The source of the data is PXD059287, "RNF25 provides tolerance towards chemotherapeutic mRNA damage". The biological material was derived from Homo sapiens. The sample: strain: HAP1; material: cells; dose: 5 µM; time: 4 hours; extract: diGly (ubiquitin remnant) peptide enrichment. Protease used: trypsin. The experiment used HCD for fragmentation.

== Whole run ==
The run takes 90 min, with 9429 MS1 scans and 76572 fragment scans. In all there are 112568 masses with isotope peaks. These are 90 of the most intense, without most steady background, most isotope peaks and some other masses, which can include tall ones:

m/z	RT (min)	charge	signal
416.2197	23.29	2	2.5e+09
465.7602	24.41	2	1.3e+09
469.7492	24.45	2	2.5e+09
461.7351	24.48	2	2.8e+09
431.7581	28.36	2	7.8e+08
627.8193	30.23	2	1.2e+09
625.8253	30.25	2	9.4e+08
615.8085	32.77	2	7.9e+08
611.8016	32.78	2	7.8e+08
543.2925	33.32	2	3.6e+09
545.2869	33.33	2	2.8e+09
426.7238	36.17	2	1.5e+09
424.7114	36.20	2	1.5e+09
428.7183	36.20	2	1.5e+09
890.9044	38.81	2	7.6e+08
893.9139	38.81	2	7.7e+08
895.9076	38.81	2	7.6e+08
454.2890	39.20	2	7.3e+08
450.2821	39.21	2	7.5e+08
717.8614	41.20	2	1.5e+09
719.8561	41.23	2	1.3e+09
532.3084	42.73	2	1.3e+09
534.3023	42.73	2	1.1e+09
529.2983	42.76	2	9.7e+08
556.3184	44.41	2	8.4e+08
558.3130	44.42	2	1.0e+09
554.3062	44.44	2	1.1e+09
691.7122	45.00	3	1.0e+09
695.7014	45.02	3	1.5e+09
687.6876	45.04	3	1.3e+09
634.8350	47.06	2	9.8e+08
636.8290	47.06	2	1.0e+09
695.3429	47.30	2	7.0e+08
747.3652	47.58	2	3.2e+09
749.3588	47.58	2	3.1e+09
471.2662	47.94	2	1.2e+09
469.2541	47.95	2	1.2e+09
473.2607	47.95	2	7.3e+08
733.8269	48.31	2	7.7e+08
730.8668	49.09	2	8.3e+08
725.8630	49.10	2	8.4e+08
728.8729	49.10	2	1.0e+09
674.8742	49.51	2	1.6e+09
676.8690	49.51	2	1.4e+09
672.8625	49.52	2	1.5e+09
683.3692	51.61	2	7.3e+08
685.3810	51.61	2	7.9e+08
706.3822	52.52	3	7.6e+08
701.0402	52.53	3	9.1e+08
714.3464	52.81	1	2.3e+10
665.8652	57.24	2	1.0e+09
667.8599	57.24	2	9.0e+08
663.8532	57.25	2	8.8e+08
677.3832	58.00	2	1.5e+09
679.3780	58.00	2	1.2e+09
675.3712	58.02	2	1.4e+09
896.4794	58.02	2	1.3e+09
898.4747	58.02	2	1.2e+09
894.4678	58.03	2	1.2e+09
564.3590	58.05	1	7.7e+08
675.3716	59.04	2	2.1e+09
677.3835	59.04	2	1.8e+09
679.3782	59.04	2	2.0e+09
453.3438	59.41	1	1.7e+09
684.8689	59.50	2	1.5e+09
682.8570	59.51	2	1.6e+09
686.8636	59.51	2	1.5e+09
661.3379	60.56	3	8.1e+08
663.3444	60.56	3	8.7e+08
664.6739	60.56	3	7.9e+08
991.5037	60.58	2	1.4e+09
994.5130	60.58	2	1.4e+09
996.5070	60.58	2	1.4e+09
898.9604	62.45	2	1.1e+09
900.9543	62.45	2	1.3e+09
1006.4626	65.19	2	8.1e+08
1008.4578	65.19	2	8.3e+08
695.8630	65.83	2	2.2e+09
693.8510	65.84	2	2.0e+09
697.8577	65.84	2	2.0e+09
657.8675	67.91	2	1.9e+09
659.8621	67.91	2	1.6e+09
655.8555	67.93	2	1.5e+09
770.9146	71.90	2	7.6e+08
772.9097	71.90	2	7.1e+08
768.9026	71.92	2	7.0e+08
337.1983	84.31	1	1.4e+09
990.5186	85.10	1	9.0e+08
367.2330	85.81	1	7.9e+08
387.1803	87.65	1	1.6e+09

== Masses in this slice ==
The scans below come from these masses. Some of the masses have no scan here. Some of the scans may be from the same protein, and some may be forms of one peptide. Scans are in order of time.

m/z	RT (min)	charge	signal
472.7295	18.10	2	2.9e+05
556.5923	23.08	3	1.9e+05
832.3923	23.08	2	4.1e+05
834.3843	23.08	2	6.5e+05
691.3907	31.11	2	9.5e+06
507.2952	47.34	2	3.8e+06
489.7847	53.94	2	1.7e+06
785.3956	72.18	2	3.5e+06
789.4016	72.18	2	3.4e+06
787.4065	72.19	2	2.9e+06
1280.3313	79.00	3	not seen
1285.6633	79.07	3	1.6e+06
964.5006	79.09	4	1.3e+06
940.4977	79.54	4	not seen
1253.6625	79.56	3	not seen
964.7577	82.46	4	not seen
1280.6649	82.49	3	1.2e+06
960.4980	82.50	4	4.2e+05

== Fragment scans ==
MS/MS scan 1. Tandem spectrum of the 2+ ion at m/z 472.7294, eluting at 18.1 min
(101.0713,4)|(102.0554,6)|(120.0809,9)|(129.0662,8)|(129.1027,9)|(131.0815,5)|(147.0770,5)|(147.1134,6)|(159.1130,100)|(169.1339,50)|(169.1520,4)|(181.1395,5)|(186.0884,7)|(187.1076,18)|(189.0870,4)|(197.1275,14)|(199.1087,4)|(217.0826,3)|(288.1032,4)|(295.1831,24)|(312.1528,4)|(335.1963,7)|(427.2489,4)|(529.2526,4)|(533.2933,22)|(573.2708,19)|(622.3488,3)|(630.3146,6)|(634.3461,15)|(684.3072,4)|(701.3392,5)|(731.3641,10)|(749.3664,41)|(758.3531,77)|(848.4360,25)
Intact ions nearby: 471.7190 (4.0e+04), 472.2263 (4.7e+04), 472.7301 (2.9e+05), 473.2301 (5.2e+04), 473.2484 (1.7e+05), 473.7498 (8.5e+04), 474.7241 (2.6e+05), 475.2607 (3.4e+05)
Proposed sequence: SVGQYDNR[Label:13C(6)] [0.99]
Fragment matches:
y1: 181.1395
y2: 295.1831
y4: 573.2708
y5: 701.3392
y6: 758.3531
b2: 187.1076
y5-NH3: 684.3072
a2: 159.1130
int. GQ: 186.0884
imm Q: 101.0713

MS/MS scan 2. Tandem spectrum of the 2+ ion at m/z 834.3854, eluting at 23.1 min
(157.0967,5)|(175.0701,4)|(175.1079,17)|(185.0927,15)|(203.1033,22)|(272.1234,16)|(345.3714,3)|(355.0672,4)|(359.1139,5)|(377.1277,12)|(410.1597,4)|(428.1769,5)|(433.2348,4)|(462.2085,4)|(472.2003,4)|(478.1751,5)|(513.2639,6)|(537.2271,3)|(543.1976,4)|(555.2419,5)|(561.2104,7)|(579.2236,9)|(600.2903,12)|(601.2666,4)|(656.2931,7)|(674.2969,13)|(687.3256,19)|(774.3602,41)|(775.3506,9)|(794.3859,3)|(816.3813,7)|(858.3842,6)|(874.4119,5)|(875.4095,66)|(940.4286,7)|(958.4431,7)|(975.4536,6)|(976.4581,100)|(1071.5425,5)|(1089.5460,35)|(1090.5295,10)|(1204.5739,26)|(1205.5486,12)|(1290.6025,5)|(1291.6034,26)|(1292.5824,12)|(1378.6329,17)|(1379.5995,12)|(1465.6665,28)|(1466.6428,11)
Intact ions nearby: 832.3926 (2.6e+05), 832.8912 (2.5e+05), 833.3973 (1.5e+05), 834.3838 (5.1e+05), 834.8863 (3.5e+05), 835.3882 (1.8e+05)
Proposed sequence: TTSSSDLTTSSSSSGPR[Label:13C(6)15N(4)] [0.99]
Fragment matches:
y5: 513.2639
y6: 600.2903
y7: 687.3256
y8: 774.3602
y9: 875.4095
y10: 976.4581
y11: 1089.5460
y12: 1204.5739
y13: 1291.6034
y14: 1378.6329
y15: 1465.6665
b2: 203.1033
b6: 579.2236
y9-NH3: 858.3842
y10-H2O: 958.4431
y11-H2O: 1071.5425
b2-H2O: 185.0927
b3-H2O: 272.1234
b6-H2O: 561.2104
b7-H2O: 674.2969
b8-H2O: 775.3506
a2: 175.1079
int. SS: 175.0701
int. SSSD: 377.1277

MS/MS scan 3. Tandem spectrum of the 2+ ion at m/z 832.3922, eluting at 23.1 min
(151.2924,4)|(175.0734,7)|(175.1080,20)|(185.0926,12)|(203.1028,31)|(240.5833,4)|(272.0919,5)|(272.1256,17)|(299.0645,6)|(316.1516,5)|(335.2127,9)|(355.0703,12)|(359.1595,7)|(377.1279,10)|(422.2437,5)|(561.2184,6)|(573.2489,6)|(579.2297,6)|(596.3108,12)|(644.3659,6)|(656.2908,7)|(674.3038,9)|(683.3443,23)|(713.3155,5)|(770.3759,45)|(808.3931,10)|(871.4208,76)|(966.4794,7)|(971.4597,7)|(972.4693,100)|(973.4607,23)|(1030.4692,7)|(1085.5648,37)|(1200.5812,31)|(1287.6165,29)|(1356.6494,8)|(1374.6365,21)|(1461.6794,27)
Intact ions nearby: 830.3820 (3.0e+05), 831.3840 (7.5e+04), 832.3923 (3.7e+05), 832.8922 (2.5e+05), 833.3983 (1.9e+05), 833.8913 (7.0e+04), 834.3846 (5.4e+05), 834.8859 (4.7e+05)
Relative to scan 2, the neutral mass is about 3.99 Da lighter. Recurring here: that scan's b2 and b6. Moved by the same mass: that scan's y6 to 596.3108, y7 to 683.3443, y8 to 770.3759, y9 to 871.4208, y10 to 972.4693.
Proposed sequence: TTSSSDLTTSSSSSGPR[Label:13C(6)] [0.99]
Fragment matches:
y3: 335.2127
y4: 422.2437
y6: 596.3108
y7: 683.3443
y8: 770.3759
y9: 871.4208
y10: 972.4693
y11: 1085.5648
y12: 1200.5812
y13: 1287.6165
y14: 1374.6365
y15: 1461.6794
b2: 203.1028
b6: 579.2297
y14-H2O: 1356.6494
b2-H2O: 185.0926
b3-H2O: 272.1256
b4-H2O: 359.1595
b6-H2O: 561.2184
b7-H2O: 674.3038
a2: 175.1080
int. SS: 175.0734
int. SDL: 316.1516
int. SSSD: 377.1279

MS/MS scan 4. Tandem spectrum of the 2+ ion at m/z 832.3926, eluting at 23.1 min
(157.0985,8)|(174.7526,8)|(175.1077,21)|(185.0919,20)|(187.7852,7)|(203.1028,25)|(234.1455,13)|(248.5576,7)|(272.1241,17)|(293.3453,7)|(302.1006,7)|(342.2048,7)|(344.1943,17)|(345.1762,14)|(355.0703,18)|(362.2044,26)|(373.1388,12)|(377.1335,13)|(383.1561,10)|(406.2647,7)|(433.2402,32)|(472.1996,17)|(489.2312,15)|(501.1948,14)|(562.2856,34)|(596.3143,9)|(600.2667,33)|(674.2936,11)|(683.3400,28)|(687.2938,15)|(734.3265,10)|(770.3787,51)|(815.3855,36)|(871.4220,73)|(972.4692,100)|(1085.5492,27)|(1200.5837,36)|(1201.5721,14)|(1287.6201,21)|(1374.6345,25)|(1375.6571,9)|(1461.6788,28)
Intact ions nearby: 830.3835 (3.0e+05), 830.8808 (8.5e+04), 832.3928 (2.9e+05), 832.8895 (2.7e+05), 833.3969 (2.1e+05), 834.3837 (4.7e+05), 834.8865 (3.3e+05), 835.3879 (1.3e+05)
The same precursor as scan 3 and at about the same time. Shared peaks include that scan's y8, y9, y10, y11, y12, y13, y14 and y15.
Proposed sequence: TTSSSDLTTSSSSSGPR[Label:13C(6)] [0.99]
Fragment matches:
y6: 596.3143
y7: 683.3400
y8: 770.3787
y9: 871.4220
y10: 972.4692
y11: 1085.5492
y12: 1200.5837
y13: 1287.6201
y14: 1374.6345
y15: 1461.6788
b2: 203.1028
b2-H2O: 185.0919
b3-H2O: 272.1241
b7-H2O: 674.2936
a2: 175.1077
int. SSSD: 377.1335

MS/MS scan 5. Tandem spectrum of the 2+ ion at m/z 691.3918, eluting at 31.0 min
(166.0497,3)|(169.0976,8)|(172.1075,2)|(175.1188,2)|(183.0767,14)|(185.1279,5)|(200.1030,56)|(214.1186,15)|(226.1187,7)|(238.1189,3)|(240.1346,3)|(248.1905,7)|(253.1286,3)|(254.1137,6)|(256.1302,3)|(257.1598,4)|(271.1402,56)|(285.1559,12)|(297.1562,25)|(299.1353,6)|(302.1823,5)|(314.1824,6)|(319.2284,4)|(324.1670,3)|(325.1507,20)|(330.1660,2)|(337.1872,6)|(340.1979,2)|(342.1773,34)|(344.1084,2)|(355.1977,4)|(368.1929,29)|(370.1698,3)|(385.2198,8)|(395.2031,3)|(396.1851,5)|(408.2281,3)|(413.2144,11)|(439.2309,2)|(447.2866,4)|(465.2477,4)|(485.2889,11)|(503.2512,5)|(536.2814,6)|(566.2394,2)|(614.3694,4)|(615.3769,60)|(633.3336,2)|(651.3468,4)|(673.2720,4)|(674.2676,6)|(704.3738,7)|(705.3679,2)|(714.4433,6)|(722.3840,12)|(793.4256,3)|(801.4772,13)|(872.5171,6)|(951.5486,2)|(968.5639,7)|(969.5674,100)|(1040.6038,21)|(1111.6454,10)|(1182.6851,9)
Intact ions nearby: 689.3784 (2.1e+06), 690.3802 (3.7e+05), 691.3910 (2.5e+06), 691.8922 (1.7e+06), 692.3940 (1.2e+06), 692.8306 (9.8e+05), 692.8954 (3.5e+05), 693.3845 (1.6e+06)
Proposed sequence: AQAAAPASVPAQAPK[Label:2H(4)] [0.99]
Fragment matches:
y2: 248.1905
y3: 319.2284
y4: 447.2866
y6: 615.3769
y7: 714.4433
y8: 801.4772
y9: 872.5171
y10: 969.5674
y10++: 485.2889
y11: 1040.6038
y12: 1111.6454
y13: 1182.6851
b2: 200.1030
b3: 271.1402
b4: 342.1773
b5: 413.2144
y10-H2O: 951.5486
b2-NH3: 183.0767
b3-H2O: 253.1286
b3-NH3: 254.1137
b4-H2O: 324.1670
b4-NH3: 325.1507
b5-H2O: 395.2031
b5-NH3: 396.1851
a2: 172.1075
a4: 314.1824
a5: 385.2198
int. AP: 169.0976
int. AAA: 214.1186
int. PAS-H2O: 238.1189
int. AAP: 240.1346
int. PAS: 256.1302
int. PAQ: 297.1562
int. PASV: 355.1977
int. PAQA: 368.1929
int. PAQAP: 465.2477

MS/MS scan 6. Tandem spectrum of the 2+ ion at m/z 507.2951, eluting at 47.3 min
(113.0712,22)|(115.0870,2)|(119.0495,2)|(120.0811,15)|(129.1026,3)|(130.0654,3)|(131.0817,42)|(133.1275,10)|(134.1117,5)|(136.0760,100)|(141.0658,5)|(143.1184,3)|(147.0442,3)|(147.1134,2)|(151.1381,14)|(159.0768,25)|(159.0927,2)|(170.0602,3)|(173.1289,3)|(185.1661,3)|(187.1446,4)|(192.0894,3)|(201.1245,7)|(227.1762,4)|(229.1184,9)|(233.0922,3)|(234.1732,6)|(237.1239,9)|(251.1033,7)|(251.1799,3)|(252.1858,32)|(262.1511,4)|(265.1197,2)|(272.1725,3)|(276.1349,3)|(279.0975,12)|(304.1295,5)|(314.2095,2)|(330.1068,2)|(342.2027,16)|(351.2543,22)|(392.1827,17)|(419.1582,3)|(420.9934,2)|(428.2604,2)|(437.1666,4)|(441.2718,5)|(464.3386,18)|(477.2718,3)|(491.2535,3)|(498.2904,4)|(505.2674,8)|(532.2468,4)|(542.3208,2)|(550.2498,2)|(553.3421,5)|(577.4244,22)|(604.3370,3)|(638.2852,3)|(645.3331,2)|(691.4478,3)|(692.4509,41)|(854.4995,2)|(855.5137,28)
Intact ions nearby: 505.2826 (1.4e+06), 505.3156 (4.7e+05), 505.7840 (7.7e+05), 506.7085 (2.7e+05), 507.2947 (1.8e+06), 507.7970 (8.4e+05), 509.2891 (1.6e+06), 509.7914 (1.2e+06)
Proposed sequence: GTYDILVTK[Label:2H(4)] [0.99]
Fragment matches:
y1: 151.1381
y2: 252.1858
y3: 351.2543
y4: 464.3386
y5: 577.4244
y6: 692.4509
y7: 855.5137
y7++: 428.2604
b2: 159.0768
b4: 437.1666
b5: 550.2498
y1-H2O: 133.1275
y1-NH3: 134.1117
y2-H2O: 234.1732
b2-H2O: 141.0658
b3-H2O: 304.1295
b4-H2O: 419.1582
a2: 131.0817
parent-H2O++: 498.2904
int. VT-CO: 173.1289
int. VT: 201.1245
int. IL: 227.1762
int. DI: 229.1184
int. TY-CO: 237.1239
int. YD-CO: 251.1033
int. TY: 265.1197
int. YD: 279.0975
int. LVT: 314.2095
int. DIL: 342.2027
int. YDI: 392.1827
int. DILV: 441.2718
int. YDIL: 505.2674
imm Y: 136.0760

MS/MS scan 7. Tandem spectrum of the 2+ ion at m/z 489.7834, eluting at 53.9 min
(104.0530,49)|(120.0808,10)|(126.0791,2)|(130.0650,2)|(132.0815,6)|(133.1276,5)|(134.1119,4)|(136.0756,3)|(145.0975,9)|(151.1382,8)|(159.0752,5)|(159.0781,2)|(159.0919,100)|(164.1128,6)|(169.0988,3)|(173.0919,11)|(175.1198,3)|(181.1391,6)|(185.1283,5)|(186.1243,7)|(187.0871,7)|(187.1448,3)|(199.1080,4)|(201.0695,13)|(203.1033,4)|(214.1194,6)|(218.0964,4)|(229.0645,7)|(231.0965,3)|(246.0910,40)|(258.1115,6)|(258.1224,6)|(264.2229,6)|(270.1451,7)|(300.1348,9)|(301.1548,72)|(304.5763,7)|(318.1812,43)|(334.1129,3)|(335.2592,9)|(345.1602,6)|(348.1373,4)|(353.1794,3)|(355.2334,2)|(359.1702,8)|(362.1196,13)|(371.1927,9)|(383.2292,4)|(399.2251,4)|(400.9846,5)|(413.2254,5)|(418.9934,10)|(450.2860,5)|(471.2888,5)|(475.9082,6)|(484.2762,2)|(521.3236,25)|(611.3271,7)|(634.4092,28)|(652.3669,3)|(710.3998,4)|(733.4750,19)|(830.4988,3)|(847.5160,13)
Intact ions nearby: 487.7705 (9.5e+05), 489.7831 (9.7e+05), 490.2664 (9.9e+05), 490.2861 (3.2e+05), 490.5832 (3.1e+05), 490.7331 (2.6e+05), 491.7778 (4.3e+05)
Proposed sequence: unassigned

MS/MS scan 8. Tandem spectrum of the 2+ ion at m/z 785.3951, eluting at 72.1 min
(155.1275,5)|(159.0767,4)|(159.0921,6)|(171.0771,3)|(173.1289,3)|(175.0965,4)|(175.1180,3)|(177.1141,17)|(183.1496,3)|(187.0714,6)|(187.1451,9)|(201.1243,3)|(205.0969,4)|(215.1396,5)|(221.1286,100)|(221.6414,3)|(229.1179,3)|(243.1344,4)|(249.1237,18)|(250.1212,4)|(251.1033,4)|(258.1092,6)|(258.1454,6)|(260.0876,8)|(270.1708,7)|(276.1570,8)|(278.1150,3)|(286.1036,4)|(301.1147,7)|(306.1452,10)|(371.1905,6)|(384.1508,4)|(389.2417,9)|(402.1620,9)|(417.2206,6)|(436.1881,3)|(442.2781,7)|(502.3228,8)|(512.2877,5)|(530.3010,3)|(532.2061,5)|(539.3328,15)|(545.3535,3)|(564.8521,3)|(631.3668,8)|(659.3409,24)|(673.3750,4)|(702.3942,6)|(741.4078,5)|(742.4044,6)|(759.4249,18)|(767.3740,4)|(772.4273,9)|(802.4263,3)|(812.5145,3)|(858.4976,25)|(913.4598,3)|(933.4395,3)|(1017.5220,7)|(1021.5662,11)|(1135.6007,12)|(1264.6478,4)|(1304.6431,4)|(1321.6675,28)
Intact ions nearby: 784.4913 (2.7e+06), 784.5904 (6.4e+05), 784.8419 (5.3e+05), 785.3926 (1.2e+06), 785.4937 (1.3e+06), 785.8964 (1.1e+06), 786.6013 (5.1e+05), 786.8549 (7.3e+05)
Proposed sequence: TFGENYVQELLEK [0.99]
Fragment matches:
y2: 276.1570
y3: 389.2417
y4: 502.3228
y5: 631.3668
y6: 759.4249
y7: 858.4976
y8: 1021.5662
y9: 1135.6007
y10: 1264.6478
y11: 1321.6675
b2: 249.1237
b3: 306.1452
y2-H2O: 258.1454
y6-H2O: 741.4078
y6-NH3: 742.4044
y11-NH3: 1304.6431
b5-NH3: 532.2061
a2: 221.1286
int. GE-CO: 159.0767
int. GE: 187.0714
int. FG: 205.0969
int. EL-CO: 215.1396
int. EL: 243.1344
int. NY-CO: 250.1212
int. QE: 258.1092
int. NY: 278.1150
int. GEN: 301.1147
int. QEL: 371.1905

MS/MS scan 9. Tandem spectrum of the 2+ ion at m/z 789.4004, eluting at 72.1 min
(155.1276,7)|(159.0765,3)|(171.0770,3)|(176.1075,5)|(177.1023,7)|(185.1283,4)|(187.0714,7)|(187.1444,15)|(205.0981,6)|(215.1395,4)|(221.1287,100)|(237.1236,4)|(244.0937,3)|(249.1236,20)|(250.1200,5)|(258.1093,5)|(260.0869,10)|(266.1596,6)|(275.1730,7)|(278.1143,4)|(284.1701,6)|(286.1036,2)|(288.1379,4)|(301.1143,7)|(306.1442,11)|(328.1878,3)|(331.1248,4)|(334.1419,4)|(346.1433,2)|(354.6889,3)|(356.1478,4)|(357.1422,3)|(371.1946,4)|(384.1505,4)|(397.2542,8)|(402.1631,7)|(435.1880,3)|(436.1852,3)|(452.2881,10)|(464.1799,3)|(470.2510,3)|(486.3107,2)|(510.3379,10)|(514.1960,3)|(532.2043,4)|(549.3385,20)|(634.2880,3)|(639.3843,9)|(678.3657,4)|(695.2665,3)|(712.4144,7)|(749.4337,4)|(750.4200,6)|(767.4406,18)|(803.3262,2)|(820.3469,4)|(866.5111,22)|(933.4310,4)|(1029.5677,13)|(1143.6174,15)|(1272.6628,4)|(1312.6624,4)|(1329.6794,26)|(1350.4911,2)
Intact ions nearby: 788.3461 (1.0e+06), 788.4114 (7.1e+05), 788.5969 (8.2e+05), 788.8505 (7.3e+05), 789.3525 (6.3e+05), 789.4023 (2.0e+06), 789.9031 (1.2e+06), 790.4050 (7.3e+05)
Against scan 8, the neutral mass is about 8.01 Da heavier. Recurring here: that scan's b2 and b3. Shifted by that mass: that scan's y2 to 284.1701, y3 to 397.2542, y4 to 510.3379, y5 to 639.3843, y6 to 767.4406.
Proposed sequence: TFGENYVQELLEK[Label:13C(6)15N(2)] [0.99]
Fragment matches:
y1: 155.1276
y2: 284.1701
y3: 397.2542
y4: 510.3379
y5: 639.3843
y6: 767.4406
y7: 866.5111
y8: 1029.5677
y9: 1143.6174
y10: 1272.6628
y11: 1329.6794
b2: 249.1236
b3: 306.1442
b4: 435.1880
y2-H2O: 266.1596
y6-H2O: 749.4337
y6-NH3: 750.4200
y11-NH3: 1312.6624
b3-H2O: 288.1379
b5-NH3: 532.2043
b6-NH3: 695.2665
a2: 221.1287
int. GE-CO: 159.0765
int. FG-CO: 177.1023
int. GE: 187.0714
int. FG: 205.0981
int. EN: 244.0937
int. NY-CO: 250.1200
int. QE: 258.1093
int. NY: 278.1143
int. GEN: 301.1143
int. FGE: 334.1419
int. QEL: 371.1946
int. GENY: 464.1799

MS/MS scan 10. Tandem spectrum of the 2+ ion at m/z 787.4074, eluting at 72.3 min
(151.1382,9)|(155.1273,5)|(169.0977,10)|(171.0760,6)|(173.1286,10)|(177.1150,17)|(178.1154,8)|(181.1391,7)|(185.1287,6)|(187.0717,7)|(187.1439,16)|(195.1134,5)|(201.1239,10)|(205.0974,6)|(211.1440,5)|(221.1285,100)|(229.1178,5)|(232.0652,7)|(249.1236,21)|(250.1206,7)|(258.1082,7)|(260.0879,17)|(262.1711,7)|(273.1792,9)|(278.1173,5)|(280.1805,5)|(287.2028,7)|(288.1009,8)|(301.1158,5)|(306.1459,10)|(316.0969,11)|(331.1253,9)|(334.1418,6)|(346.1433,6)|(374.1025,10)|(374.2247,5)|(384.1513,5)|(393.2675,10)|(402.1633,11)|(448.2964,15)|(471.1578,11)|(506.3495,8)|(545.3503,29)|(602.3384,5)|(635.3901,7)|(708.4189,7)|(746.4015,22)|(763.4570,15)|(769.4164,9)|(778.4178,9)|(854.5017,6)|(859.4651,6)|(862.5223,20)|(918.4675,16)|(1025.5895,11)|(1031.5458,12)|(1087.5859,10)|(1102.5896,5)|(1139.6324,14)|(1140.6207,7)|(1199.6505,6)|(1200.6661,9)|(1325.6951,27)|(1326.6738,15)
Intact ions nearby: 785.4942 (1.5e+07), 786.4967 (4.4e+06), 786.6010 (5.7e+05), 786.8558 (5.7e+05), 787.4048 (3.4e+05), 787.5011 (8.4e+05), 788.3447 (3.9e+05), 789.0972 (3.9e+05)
Compared with scan 8, the neutral mass is about 4.02 Da heavier. Shared peaks include scan 8's b2 and b3. Shifted by that mass: that scan's y2 to 280.1805, y3 to 393.2675, y4 to 506.3495, y5 to 635.3901, y6 to 763.4570.
Proposed sequence: TFGENYVQELLEK[Label:2H(4)] [0.99]
Fragment matches:
y1: 151.1382
y2: 280.1805
y3: 393.2675
y4: 506.3495
y5: 635.3901
y6: 763.4570
y7: 862.5223
y8: 1025.5895
y9: 1139.6324
y11: 1325.6951
b2: 249.1236
b3: 306.1459
y2-H2O: 262.1711
a2: 221.1285
int. GEN: 301.1158
int. FGE: 334.1418

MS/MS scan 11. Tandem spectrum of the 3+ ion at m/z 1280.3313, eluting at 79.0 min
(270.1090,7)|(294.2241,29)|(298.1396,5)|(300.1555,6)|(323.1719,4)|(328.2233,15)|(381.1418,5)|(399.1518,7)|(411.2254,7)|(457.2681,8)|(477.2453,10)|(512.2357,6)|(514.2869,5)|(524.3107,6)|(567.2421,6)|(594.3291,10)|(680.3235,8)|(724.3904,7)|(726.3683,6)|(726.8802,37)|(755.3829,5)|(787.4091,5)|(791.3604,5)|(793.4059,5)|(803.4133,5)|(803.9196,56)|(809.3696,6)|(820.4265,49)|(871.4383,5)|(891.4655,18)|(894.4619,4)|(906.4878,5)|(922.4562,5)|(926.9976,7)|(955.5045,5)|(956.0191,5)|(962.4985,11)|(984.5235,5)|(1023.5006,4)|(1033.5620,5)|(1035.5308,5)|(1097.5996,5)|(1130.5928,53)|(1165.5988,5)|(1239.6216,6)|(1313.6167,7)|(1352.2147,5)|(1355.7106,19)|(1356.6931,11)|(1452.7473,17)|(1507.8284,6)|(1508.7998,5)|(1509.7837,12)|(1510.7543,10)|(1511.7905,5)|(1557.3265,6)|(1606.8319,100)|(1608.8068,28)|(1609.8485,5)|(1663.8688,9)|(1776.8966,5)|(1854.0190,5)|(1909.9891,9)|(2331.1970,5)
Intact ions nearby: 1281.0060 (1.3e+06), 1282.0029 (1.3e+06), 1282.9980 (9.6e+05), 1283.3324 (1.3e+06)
Proposed sequence: TLLEGPDPAELLLMGSYLGK[GG]PGPPQPAPAPEGQDLR [0.60] / other [0.40]
Fragment matches:
y25++: 1352.2147
y28++: 1508.7998
y29++: 1557.3265
b3: 328.2233
b4: 457.2681
b5: 514.2869
b7: 726.3683
b9: 894.4619
b10: 1023.5006
y10-H2O: 1035.5308
y15-H2O: 1511.7905
y16-H2O: 1608.8068

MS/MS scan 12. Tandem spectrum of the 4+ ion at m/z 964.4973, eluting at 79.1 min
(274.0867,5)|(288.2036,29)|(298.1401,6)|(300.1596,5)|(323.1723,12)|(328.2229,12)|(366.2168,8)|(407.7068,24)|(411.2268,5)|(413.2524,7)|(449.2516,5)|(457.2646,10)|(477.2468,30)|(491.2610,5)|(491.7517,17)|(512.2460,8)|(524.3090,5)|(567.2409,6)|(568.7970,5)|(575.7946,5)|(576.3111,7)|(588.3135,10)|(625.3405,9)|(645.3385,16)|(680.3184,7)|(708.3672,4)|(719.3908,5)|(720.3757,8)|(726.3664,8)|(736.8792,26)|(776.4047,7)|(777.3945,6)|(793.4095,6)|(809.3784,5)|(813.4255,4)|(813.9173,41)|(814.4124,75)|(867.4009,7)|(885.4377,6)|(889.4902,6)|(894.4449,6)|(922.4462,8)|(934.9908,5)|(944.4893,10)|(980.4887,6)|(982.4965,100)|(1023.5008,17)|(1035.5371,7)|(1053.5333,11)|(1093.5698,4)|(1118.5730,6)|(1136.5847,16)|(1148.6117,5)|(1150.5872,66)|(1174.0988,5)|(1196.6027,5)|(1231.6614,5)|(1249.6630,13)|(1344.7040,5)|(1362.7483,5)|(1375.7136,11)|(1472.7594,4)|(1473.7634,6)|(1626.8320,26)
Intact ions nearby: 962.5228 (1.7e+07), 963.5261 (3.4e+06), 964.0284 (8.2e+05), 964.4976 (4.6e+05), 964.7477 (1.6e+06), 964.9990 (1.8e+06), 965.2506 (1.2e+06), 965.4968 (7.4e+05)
Proposed sequence: TLLEGPDPAELLLM[Oxidation]GSYLGK[GG]PGPPQPAPAPEGQDLR [0.99]
Fragment matches:
y2: 288.2036
y5: 588.3135
y7: 814.4124
y7++: 407.7068
y8: 885.4377
y9: 982.4965
y9++: 491.7517
y10: 1053.5333
y11: 1150.5872
y11++: 575.7946
y13: 1375.7136
y14: 1472.7594
y14++: 736.8792
y16: 1626.8320
y16++: 813.9173
y17++: 934.9908
b3: 328.2229
b4: 457.2646
b7: 726.3664
b9: 894.4449
b10: 1023.5008
b11: 1136.5847
b12: 1249.6630
b13: 1362.7483
y10-H2O: 1035.5371
b7-H2O: 708.3672
b11-H2O: 1118.5730
b12-H2O: 1231.6614
b25-NH3++: 1344.7040
int. PAE: 298.1401
int. PPQ: 323.1723
int. PAEL: 411.2268
int. LGK[GG]: 413.2524
int. PGPPQ: 477.2468
int. PPQPA: 491.2610
int. PAELL: 524.3090
int. YLGK[GG]: 576.3111
y14 M+1: 1473.7634

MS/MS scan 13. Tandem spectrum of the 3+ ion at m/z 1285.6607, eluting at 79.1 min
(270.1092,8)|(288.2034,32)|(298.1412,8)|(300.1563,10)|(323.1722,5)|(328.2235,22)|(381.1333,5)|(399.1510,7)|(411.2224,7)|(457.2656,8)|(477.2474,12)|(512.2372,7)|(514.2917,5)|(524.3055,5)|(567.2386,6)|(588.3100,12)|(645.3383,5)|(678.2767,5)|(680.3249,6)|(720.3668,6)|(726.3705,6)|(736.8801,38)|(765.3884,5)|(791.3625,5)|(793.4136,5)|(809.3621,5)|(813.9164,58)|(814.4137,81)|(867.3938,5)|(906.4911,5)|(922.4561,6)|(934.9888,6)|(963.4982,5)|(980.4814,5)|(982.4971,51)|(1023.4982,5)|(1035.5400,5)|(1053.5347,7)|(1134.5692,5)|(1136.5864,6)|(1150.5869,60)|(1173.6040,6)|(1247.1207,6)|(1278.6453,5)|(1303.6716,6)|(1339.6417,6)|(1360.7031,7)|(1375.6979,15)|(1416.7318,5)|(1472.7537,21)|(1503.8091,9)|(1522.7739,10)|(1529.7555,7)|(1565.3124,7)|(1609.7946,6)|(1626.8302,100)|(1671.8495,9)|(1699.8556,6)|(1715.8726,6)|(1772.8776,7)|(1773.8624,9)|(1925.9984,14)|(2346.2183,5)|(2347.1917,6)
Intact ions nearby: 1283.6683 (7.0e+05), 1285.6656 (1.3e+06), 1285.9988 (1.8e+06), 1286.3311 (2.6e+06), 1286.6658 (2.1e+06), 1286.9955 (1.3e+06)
Same neutral mass as scan 12, at another charge and at about the same time. Shared peaks include that scan's y10, y11, y13, y14, y14++, y16, y16++ and y17++.
Proposed sequence: TLLEGPDPAELLLM[Oxidation]GSYLGK[GG]PGPPQPAPAPEGQDLR [0.99]
Fragment matches:
y2: 288.2034
y5: 588.3100
y7: 814.4137
y9: 982.4971
y10: 1053.5347
y11: 1150.5869
y12: 1278.6453
y13: 1375.6979
y14: 1472.7537
y14++: 736.8801
y15: 1529.7555
y15++: 765.3884
y16: 1626.8302
y16++: 813.9164
y17++: 934.9888
y18: 1925.9984
y18++: 963.4982
y22: 2346.2183
y22++: 1173.6040
y23++: 1247.1207
y24++: 1303.6716
y26++: 1416.7318
y29++: 1565.3124
y32++: 1699.8556
b3: 328.2235
b4: 457.2656
b5: 514.2917
b7: 726.3705
b10: 1023.4982
b11: 1136.5864
y10-H2O: 1035.5400
y16-NH3: 1609.7946
int. GPD: 270.1092
int. PAE: 298.1412
int. LEG: 300.1563
int. PPQ: 323.1722
int. EGPD: 399.1510
int. PAEL: 411.2224
int. PGPPQ: 477.2474
int. PAELL: 524.3055

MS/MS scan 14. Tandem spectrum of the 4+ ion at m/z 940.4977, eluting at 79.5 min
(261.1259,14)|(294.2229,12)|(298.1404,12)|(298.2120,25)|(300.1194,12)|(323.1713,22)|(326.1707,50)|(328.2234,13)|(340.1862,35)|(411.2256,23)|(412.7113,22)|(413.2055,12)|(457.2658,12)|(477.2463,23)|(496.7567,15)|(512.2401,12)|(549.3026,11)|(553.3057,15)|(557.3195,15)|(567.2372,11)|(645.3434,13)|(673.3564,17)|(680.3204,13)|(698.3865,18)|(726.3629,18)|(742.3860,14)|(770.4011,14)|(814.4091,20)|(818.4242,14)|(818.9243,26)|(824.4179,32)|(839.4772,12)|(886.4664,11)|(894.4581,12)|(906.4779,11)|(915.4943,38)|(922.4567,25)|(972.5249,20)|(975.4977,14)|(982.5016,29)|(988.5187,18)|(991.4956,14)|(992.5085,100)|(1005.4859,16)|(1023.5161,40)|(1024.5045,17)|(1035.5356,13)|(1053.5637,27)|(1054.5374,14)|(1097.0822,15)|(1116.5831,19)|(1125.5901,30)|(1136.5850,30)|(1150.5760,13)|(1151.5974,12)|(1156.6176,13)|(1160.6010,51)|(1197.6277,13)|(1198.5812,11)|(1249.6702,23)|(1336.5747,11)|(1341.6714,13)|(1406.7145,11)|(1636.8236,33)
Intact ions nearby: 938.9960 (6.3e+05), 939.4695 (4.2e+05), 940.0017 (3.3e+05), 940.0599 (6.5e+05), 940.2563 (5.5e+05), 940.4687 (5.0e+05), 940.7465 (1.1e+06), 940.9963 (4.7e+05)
Compared with scan 12, this peptide measures about 96.00 Da lighter. The peaks in common include scan 12's b3, b4, b7, b9, b10, b11 and b12.
Proposed sequence: TLLEGPDPAELLLM[Oxidation]GSYLGK[Label:13C(6)15N(2)]PGPPQPAPAPEGQDLR[Label:13C(6)15N(4)] [0.90]
Fragment matches:
y2: 298.2120
y7: 824.4179
y7++: 412.7113
y9: 992.5085
y9++: 496.7567
y11: 1160.6010
y15++: 770.4011
y16: 1636.8236
y16++: 818.9243
y18++: 915.4943
y20++: 1053.5637
y21++: 1097.0822
y22++: 1125.5901
b3: 328.2234
b4: 457.2658
b7: 726.3629
b9: 894.4581
b10: 1023.5161
b11: 1136.5850
b12: 1249.6702
y18-H2O++: 906.4779
y22-H2O++: 1116.5831
b10-H2O: 1005.4859
int. LM[Oxidation]: 261.1259
int. PAE: 298.1404
int. PPQ: 323.1713
int. PAEL: 411.2256
int. PGPPQ: 477.2463

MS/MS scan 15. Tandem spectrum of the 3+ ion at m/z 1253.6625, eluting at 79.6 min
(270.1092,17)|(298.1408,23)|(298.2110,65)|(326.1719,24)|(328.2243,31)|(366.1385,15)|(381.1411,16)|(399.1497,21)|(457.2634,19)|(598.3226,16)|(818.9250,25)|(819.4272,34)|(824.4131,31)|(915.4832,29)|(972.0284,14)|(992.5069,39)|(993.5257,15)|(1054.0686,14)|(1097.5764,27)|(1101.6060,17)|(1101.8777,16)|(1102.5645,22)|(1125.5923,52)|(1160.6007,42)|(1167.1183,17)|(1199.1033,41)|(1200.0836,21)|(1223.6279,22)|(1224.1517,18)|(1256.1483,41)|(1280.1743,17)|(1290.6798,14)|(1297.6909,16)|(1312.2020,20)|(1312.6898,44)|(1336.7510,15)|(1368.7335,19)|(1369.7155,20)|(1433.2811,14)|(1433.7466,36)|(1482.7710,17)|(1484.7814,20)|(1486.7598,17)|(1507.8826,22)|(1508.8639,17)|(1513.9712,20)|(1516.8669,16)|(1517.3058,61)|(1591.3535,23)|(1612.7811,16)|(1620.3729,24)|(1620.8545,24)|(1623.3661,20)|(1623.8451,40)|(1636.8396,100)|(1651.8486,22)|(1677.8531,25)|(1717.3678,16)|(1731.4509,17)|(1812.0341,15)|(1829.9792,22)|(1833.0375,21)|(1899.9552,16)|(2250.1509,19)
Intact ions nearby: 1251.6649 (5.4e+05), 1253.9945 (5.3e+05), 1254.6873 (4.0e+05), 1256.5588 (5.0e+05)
Same neutral mass as scan 14, at another charge and at about the same time. Shared peaks include that scan's y2, y7, y9, y11, y16, y16++, y18++ and y22++.
Proposed sequence: TLLEGPDPAELLLM[Oxidation]GSYLGK[Label:13C(6)15N(2)]PGPPQPAPAPEGQDLR[Label:13C(6)15N(4)] [0.90]
Fragment matches:
y2: 298.2110
y5: 598.3226
y7: 824.4131
y9: 992.5069
y11: 1160.6007
y14: 1482.7710
y16: 1636.8396
y16++: 818.9250
y18: 1829.9792
y18++: 915.4832
y19++: 972.0284
y22: 2250.1509
y22++: 1125.5923
y23++: 1199.1033
y25++: 1312.2020
y26++: 1368.7335
y29++: 1517.3058
y31++: 1623.3661
y32++: 1651.8486
b3: 328.2243
b4: 457.2634
b21-H2O++: 1101.6060
int. GPD: 270.1092
int. PAE: 298.1408
int. EGPD: 399.1497
y16++ M+1: 819.4272

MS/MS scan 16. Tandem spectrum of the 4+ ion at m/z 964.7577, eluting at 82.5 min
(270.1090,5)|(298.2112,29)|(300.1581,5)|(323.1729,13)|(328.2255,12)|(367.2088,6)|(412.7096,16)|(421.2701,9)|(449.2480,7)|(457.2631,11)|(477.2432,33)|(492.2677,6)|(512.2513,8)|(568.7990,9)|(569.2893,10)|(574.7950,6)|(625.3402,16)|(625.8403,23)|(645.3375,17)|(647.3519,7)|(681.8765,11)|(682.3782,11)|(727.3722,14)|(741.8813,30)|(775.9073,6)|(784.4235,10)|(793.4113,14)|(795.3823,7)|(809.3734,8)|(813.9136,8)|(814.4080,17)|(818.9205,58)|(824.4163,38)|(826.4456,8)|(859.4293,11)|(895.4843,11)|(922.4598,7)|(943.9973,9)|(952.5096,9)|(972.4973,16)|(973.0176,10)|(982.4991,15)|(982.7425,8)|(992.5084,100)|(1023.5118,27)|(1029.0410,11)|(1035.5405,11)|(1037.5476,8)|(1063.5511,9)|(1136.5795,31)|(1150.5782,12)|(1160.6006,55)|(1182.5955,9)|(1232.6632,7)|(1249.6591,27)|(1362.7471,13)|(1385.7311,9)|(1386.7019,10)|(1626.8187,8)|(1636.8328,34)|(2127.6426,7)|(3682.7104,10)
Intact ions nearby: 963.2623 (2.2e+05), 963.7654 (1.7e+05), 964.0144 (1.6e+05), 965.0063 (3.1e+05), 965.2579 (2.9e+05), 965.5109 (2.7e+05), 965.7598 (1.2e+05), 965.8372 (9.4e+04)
Proposed sequence: TLLEGPDPAELLLM[Oxidation]GSYLGK[GG]PGPPQPAPAPEGQDLR selected as M+1 [0.90]
Fragment matches:
y7: 814.4080
y9: 982.4991
y11: 1150.5782
y16: 1626.8187
y16++: 813.9136
b3: 328.2255
b4: 457.2631
b10: 1023.5118
b11: 1136.5795
b12: 1249.6591
b13: 1362.7471

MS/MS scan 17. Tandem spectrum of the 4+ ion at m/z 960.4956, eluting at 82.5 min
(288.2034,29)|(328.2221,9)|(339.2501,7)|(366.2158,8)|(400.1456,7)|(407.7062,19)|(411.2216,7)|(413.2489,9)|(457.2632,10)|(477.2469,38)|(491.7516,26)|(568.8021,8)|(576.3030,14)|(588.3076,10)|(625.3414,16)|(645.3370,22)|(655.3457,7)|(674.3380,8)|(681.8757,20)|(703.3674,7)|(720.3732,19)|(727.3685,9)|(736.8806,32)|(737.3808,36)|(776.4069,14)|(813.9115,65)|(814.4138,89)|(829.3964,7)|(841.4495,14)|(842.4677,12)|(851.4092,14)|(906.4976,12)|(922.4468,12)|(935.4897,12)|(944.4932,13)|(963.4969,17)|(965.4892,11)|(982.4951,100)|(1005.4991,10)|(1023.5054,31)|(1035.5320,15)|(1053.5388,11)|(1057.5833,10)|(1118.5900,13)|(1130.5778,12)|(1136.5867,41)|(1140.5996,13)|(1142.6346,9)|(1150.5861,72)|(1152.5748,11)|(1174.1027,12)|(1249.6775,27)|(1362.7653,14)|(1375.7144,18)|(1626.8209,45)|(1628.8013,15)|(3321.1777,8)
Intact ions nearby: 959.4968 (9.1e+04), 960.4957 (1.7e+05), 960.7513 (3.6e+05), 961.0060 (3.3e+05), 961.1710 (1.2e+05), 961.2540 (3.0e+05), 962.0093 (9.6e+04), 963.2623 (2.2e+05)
Relative to scan 12, the neutral mass is about 16.01 Da lighter. Recurring here: that scan's y9, y9++, y10, y11, y13, y14++, y16 and y16++.
Proposed sequence: TLLEGPDPAELLLMGSYLGK[GG]PGPPQPAPAPEGQDLR [0.90]
Fragment matches:
y2: 288.2034
y5: 588.3076
y7: 814.4138
y7++: 407.7062
y9: 982.4951
y9++: 491.7516
y10: 1053.5388
y11: 1150.5861
y13: 1375.7144
y14++: 736.8806
y16: 1626.8209
y16++: 813.9115
y18++: 963.4969
b3: 328.2221
b4: 457.2632
b10: 1023.5054
b11: 1136.5867
b12: 1249.6775
b13: 1362.7653
y10-H2O: 1035.5320
b10-H2O: 1005.4991
b11-H2O: 1118.5900
int. PAEL: 411.2216
int. LGK[GG]: 413.2489
int. PGPPQ: 477.2469
y14++ M+1: 737.3808

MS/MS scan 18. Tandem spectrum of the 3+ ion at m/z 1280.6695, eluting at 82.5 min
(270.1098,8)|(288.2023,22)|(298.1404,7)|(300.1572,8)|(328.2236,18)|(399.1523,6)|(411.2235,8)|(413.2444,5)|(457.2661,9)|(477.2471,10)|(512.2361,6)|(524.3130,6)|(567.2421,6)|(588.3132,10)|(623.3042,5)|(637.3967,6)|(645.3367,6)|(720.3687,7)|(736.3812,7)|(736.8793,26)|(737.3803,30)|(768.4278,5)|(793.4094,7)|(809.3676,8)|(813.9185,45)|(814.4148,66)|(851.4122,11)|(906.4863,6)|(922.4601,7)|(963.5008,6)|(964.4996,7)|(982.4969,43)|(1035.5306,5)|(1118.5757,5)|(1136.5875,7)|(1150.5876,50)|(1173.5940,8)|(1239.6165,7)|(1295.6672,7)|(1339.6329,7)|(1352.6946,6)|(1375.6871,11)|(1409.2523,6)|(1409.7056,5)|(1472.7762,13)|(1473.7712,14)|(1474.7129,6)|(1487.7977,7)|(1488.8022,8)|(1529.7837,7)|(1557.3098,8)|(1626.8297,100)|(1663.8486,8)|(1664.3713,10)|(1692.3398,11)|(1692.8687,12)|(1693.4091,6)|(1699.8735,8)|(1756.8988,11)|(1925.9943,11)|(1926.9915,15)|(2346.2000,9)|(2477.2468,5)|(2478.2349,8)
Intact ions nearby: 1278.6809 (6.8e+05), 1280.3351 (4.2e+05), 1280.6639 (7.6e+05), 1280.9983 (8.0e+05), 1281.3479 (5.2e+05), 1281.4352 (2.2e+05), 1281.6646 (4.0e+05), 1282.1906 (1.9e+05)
Proposed sequence: TLLEGPDPAELLLMGSYLGK[GG]PGPPQPAPAPEGQDLR selected as M+1 [0.90]
Fragment matches:
y2: 288.2023
y5: 588.3132
y7: 814.4148
y9: 982.4969
y11: 1150.5876
y13: 1375.6871
y14: 1472.7762
y14++: 736.8793
y15: 1529.7837
y16: 1626.8297
y16++: 813.9185
y18: 1925.9943
y18++: 963.5008
y22: 2346.2000
y22++: 1173.5940
y23: 2477.2468
y24++: 1295.6672
y29++: 1557.3098
b3: 328.2236
b4: 457.2661
b11: 1136.5875
y9-H2O: 964.4996
y10-H2O: 1035.5306
b11-H2O: 1118.5757
int. GPD: 270.1098
int. PAE: 298.1404
int. LEG: 300.1572
int. EGPD: 399.1523
int. PAEL: 411.2235
int. LLEG: 413.2444
int. PGPPQ: 477.2471
int. PAELL: 524.3130
int. PDPAEL: 623.3042
int. PAELLL: 637.3967
y14++ M+1: 737.3803
y14 M+1: 1473.7712
y18 M+1: 1926.9915
y23 M+1: 2478.2349

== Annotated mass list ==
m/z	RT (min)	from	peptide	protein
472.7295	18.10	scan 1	SVGQYDNR[Label:13C(6)]	PRKAR2A
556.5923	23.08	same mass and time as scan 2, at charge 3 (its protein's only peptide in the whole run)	TTSSSDLTTSSSSSGPR[Label:13C(6)15N(4)]	DCAF10 (rests on one peptide)
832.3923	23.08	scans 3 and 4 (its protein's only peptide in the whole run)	TTSSSDLTTSSSSSGPR[Label:13C(6)]	DCAF10 (rests on one peptide)
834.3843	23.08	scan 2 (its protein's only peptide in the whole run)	TTSSSDLTTSSSSSGPR[Label:13C(6)15N(4)]	DCAF10 (rests on one peptide)
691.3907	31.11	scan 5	AQAAAPASVPAQAPK[Label:2H(4)]	RPL29
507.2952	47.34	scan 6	GTYDILVTK[Label:2H(4)]	PRKAR2A
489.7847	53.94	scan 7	unassigned	-
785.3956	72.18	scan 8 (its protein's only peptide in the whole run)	TFGENYVQELLEK	PLPBP (rests on one peptide)
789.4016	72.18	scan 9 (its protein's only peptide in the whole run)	TFGENYVQELLEK[Label:13C(6)15N(2)]	PLPBP (rests on one peptide)
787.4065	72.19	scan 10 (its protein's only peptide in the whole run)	TFGENYVQELLEK[Label:2H(4)]	PLPBP (rests on one peptide)
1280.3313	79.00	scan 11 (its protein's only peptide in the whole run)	TLLEGPDPAELLLMGSYLGK[GG]PGPPQPAPAPEGQDLR (uncertain)	POM121C, if the peptide is right (rests on one peptide)
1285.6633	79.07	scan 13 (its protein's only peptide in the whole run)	TLLEGPDPAELLLM[Oxidation]GSYLGK[GG]PGPPQPAPAPEGQDLR	POM121C (rests on one peptide)
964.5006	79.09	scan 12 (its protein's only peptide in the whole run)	TLLEGPDPAELLLM[Oxidation]GSYLGK[GG]PGPPQPAPAPEGQDLR	POM121C (rests on one peptide)
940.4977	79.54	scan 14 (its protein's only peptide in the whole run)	TLLEGPDPAELLLM[Oxidation]GSYLGK[Label:13C(6)15N(2)]PGPPQPAPAPEGQDLR[Label:13C(6)15N(4)]	POM121C (rests on one peptide)
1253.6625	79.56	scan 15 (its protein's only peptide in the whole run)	TLLEGPDPAELLLM[Oxidation]GSYLGK[Label:13C(6)15N(2)]PGPPQPAPAPEGQDLR[Label:13C(6)15N(4)]	POM121C (rests on one peptide)
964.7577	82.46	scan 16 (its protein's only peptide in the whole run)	TLLEGPDPAELLLM[Oxidation]GSYLGK[GG]PGPPQPAPAPEGQDLR selected as M+1	POM121C (rests on one peptide)
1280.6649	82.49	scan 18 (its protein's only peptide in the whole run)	TLLEGPDPAELLLMGSYLGK[GG]PGPPQPAPAPEGQDLR selected as M+1	POM121C (rests on one peptide)
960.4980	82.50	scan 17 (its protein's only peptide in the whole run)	TLLEGPDPAELLLMGSYLGK[GG]PGPPQPAPAPEGQDLR	POM121C (rests on one peptide)

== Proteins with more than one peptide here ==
- Scans 1 and 6: 2 peptides of cAMP-dependent protein kinase type II-alpha regulatory subunit (PRKAR2A, P13861). These scans cover residues 182-190 and 196-203 of its 404 residues.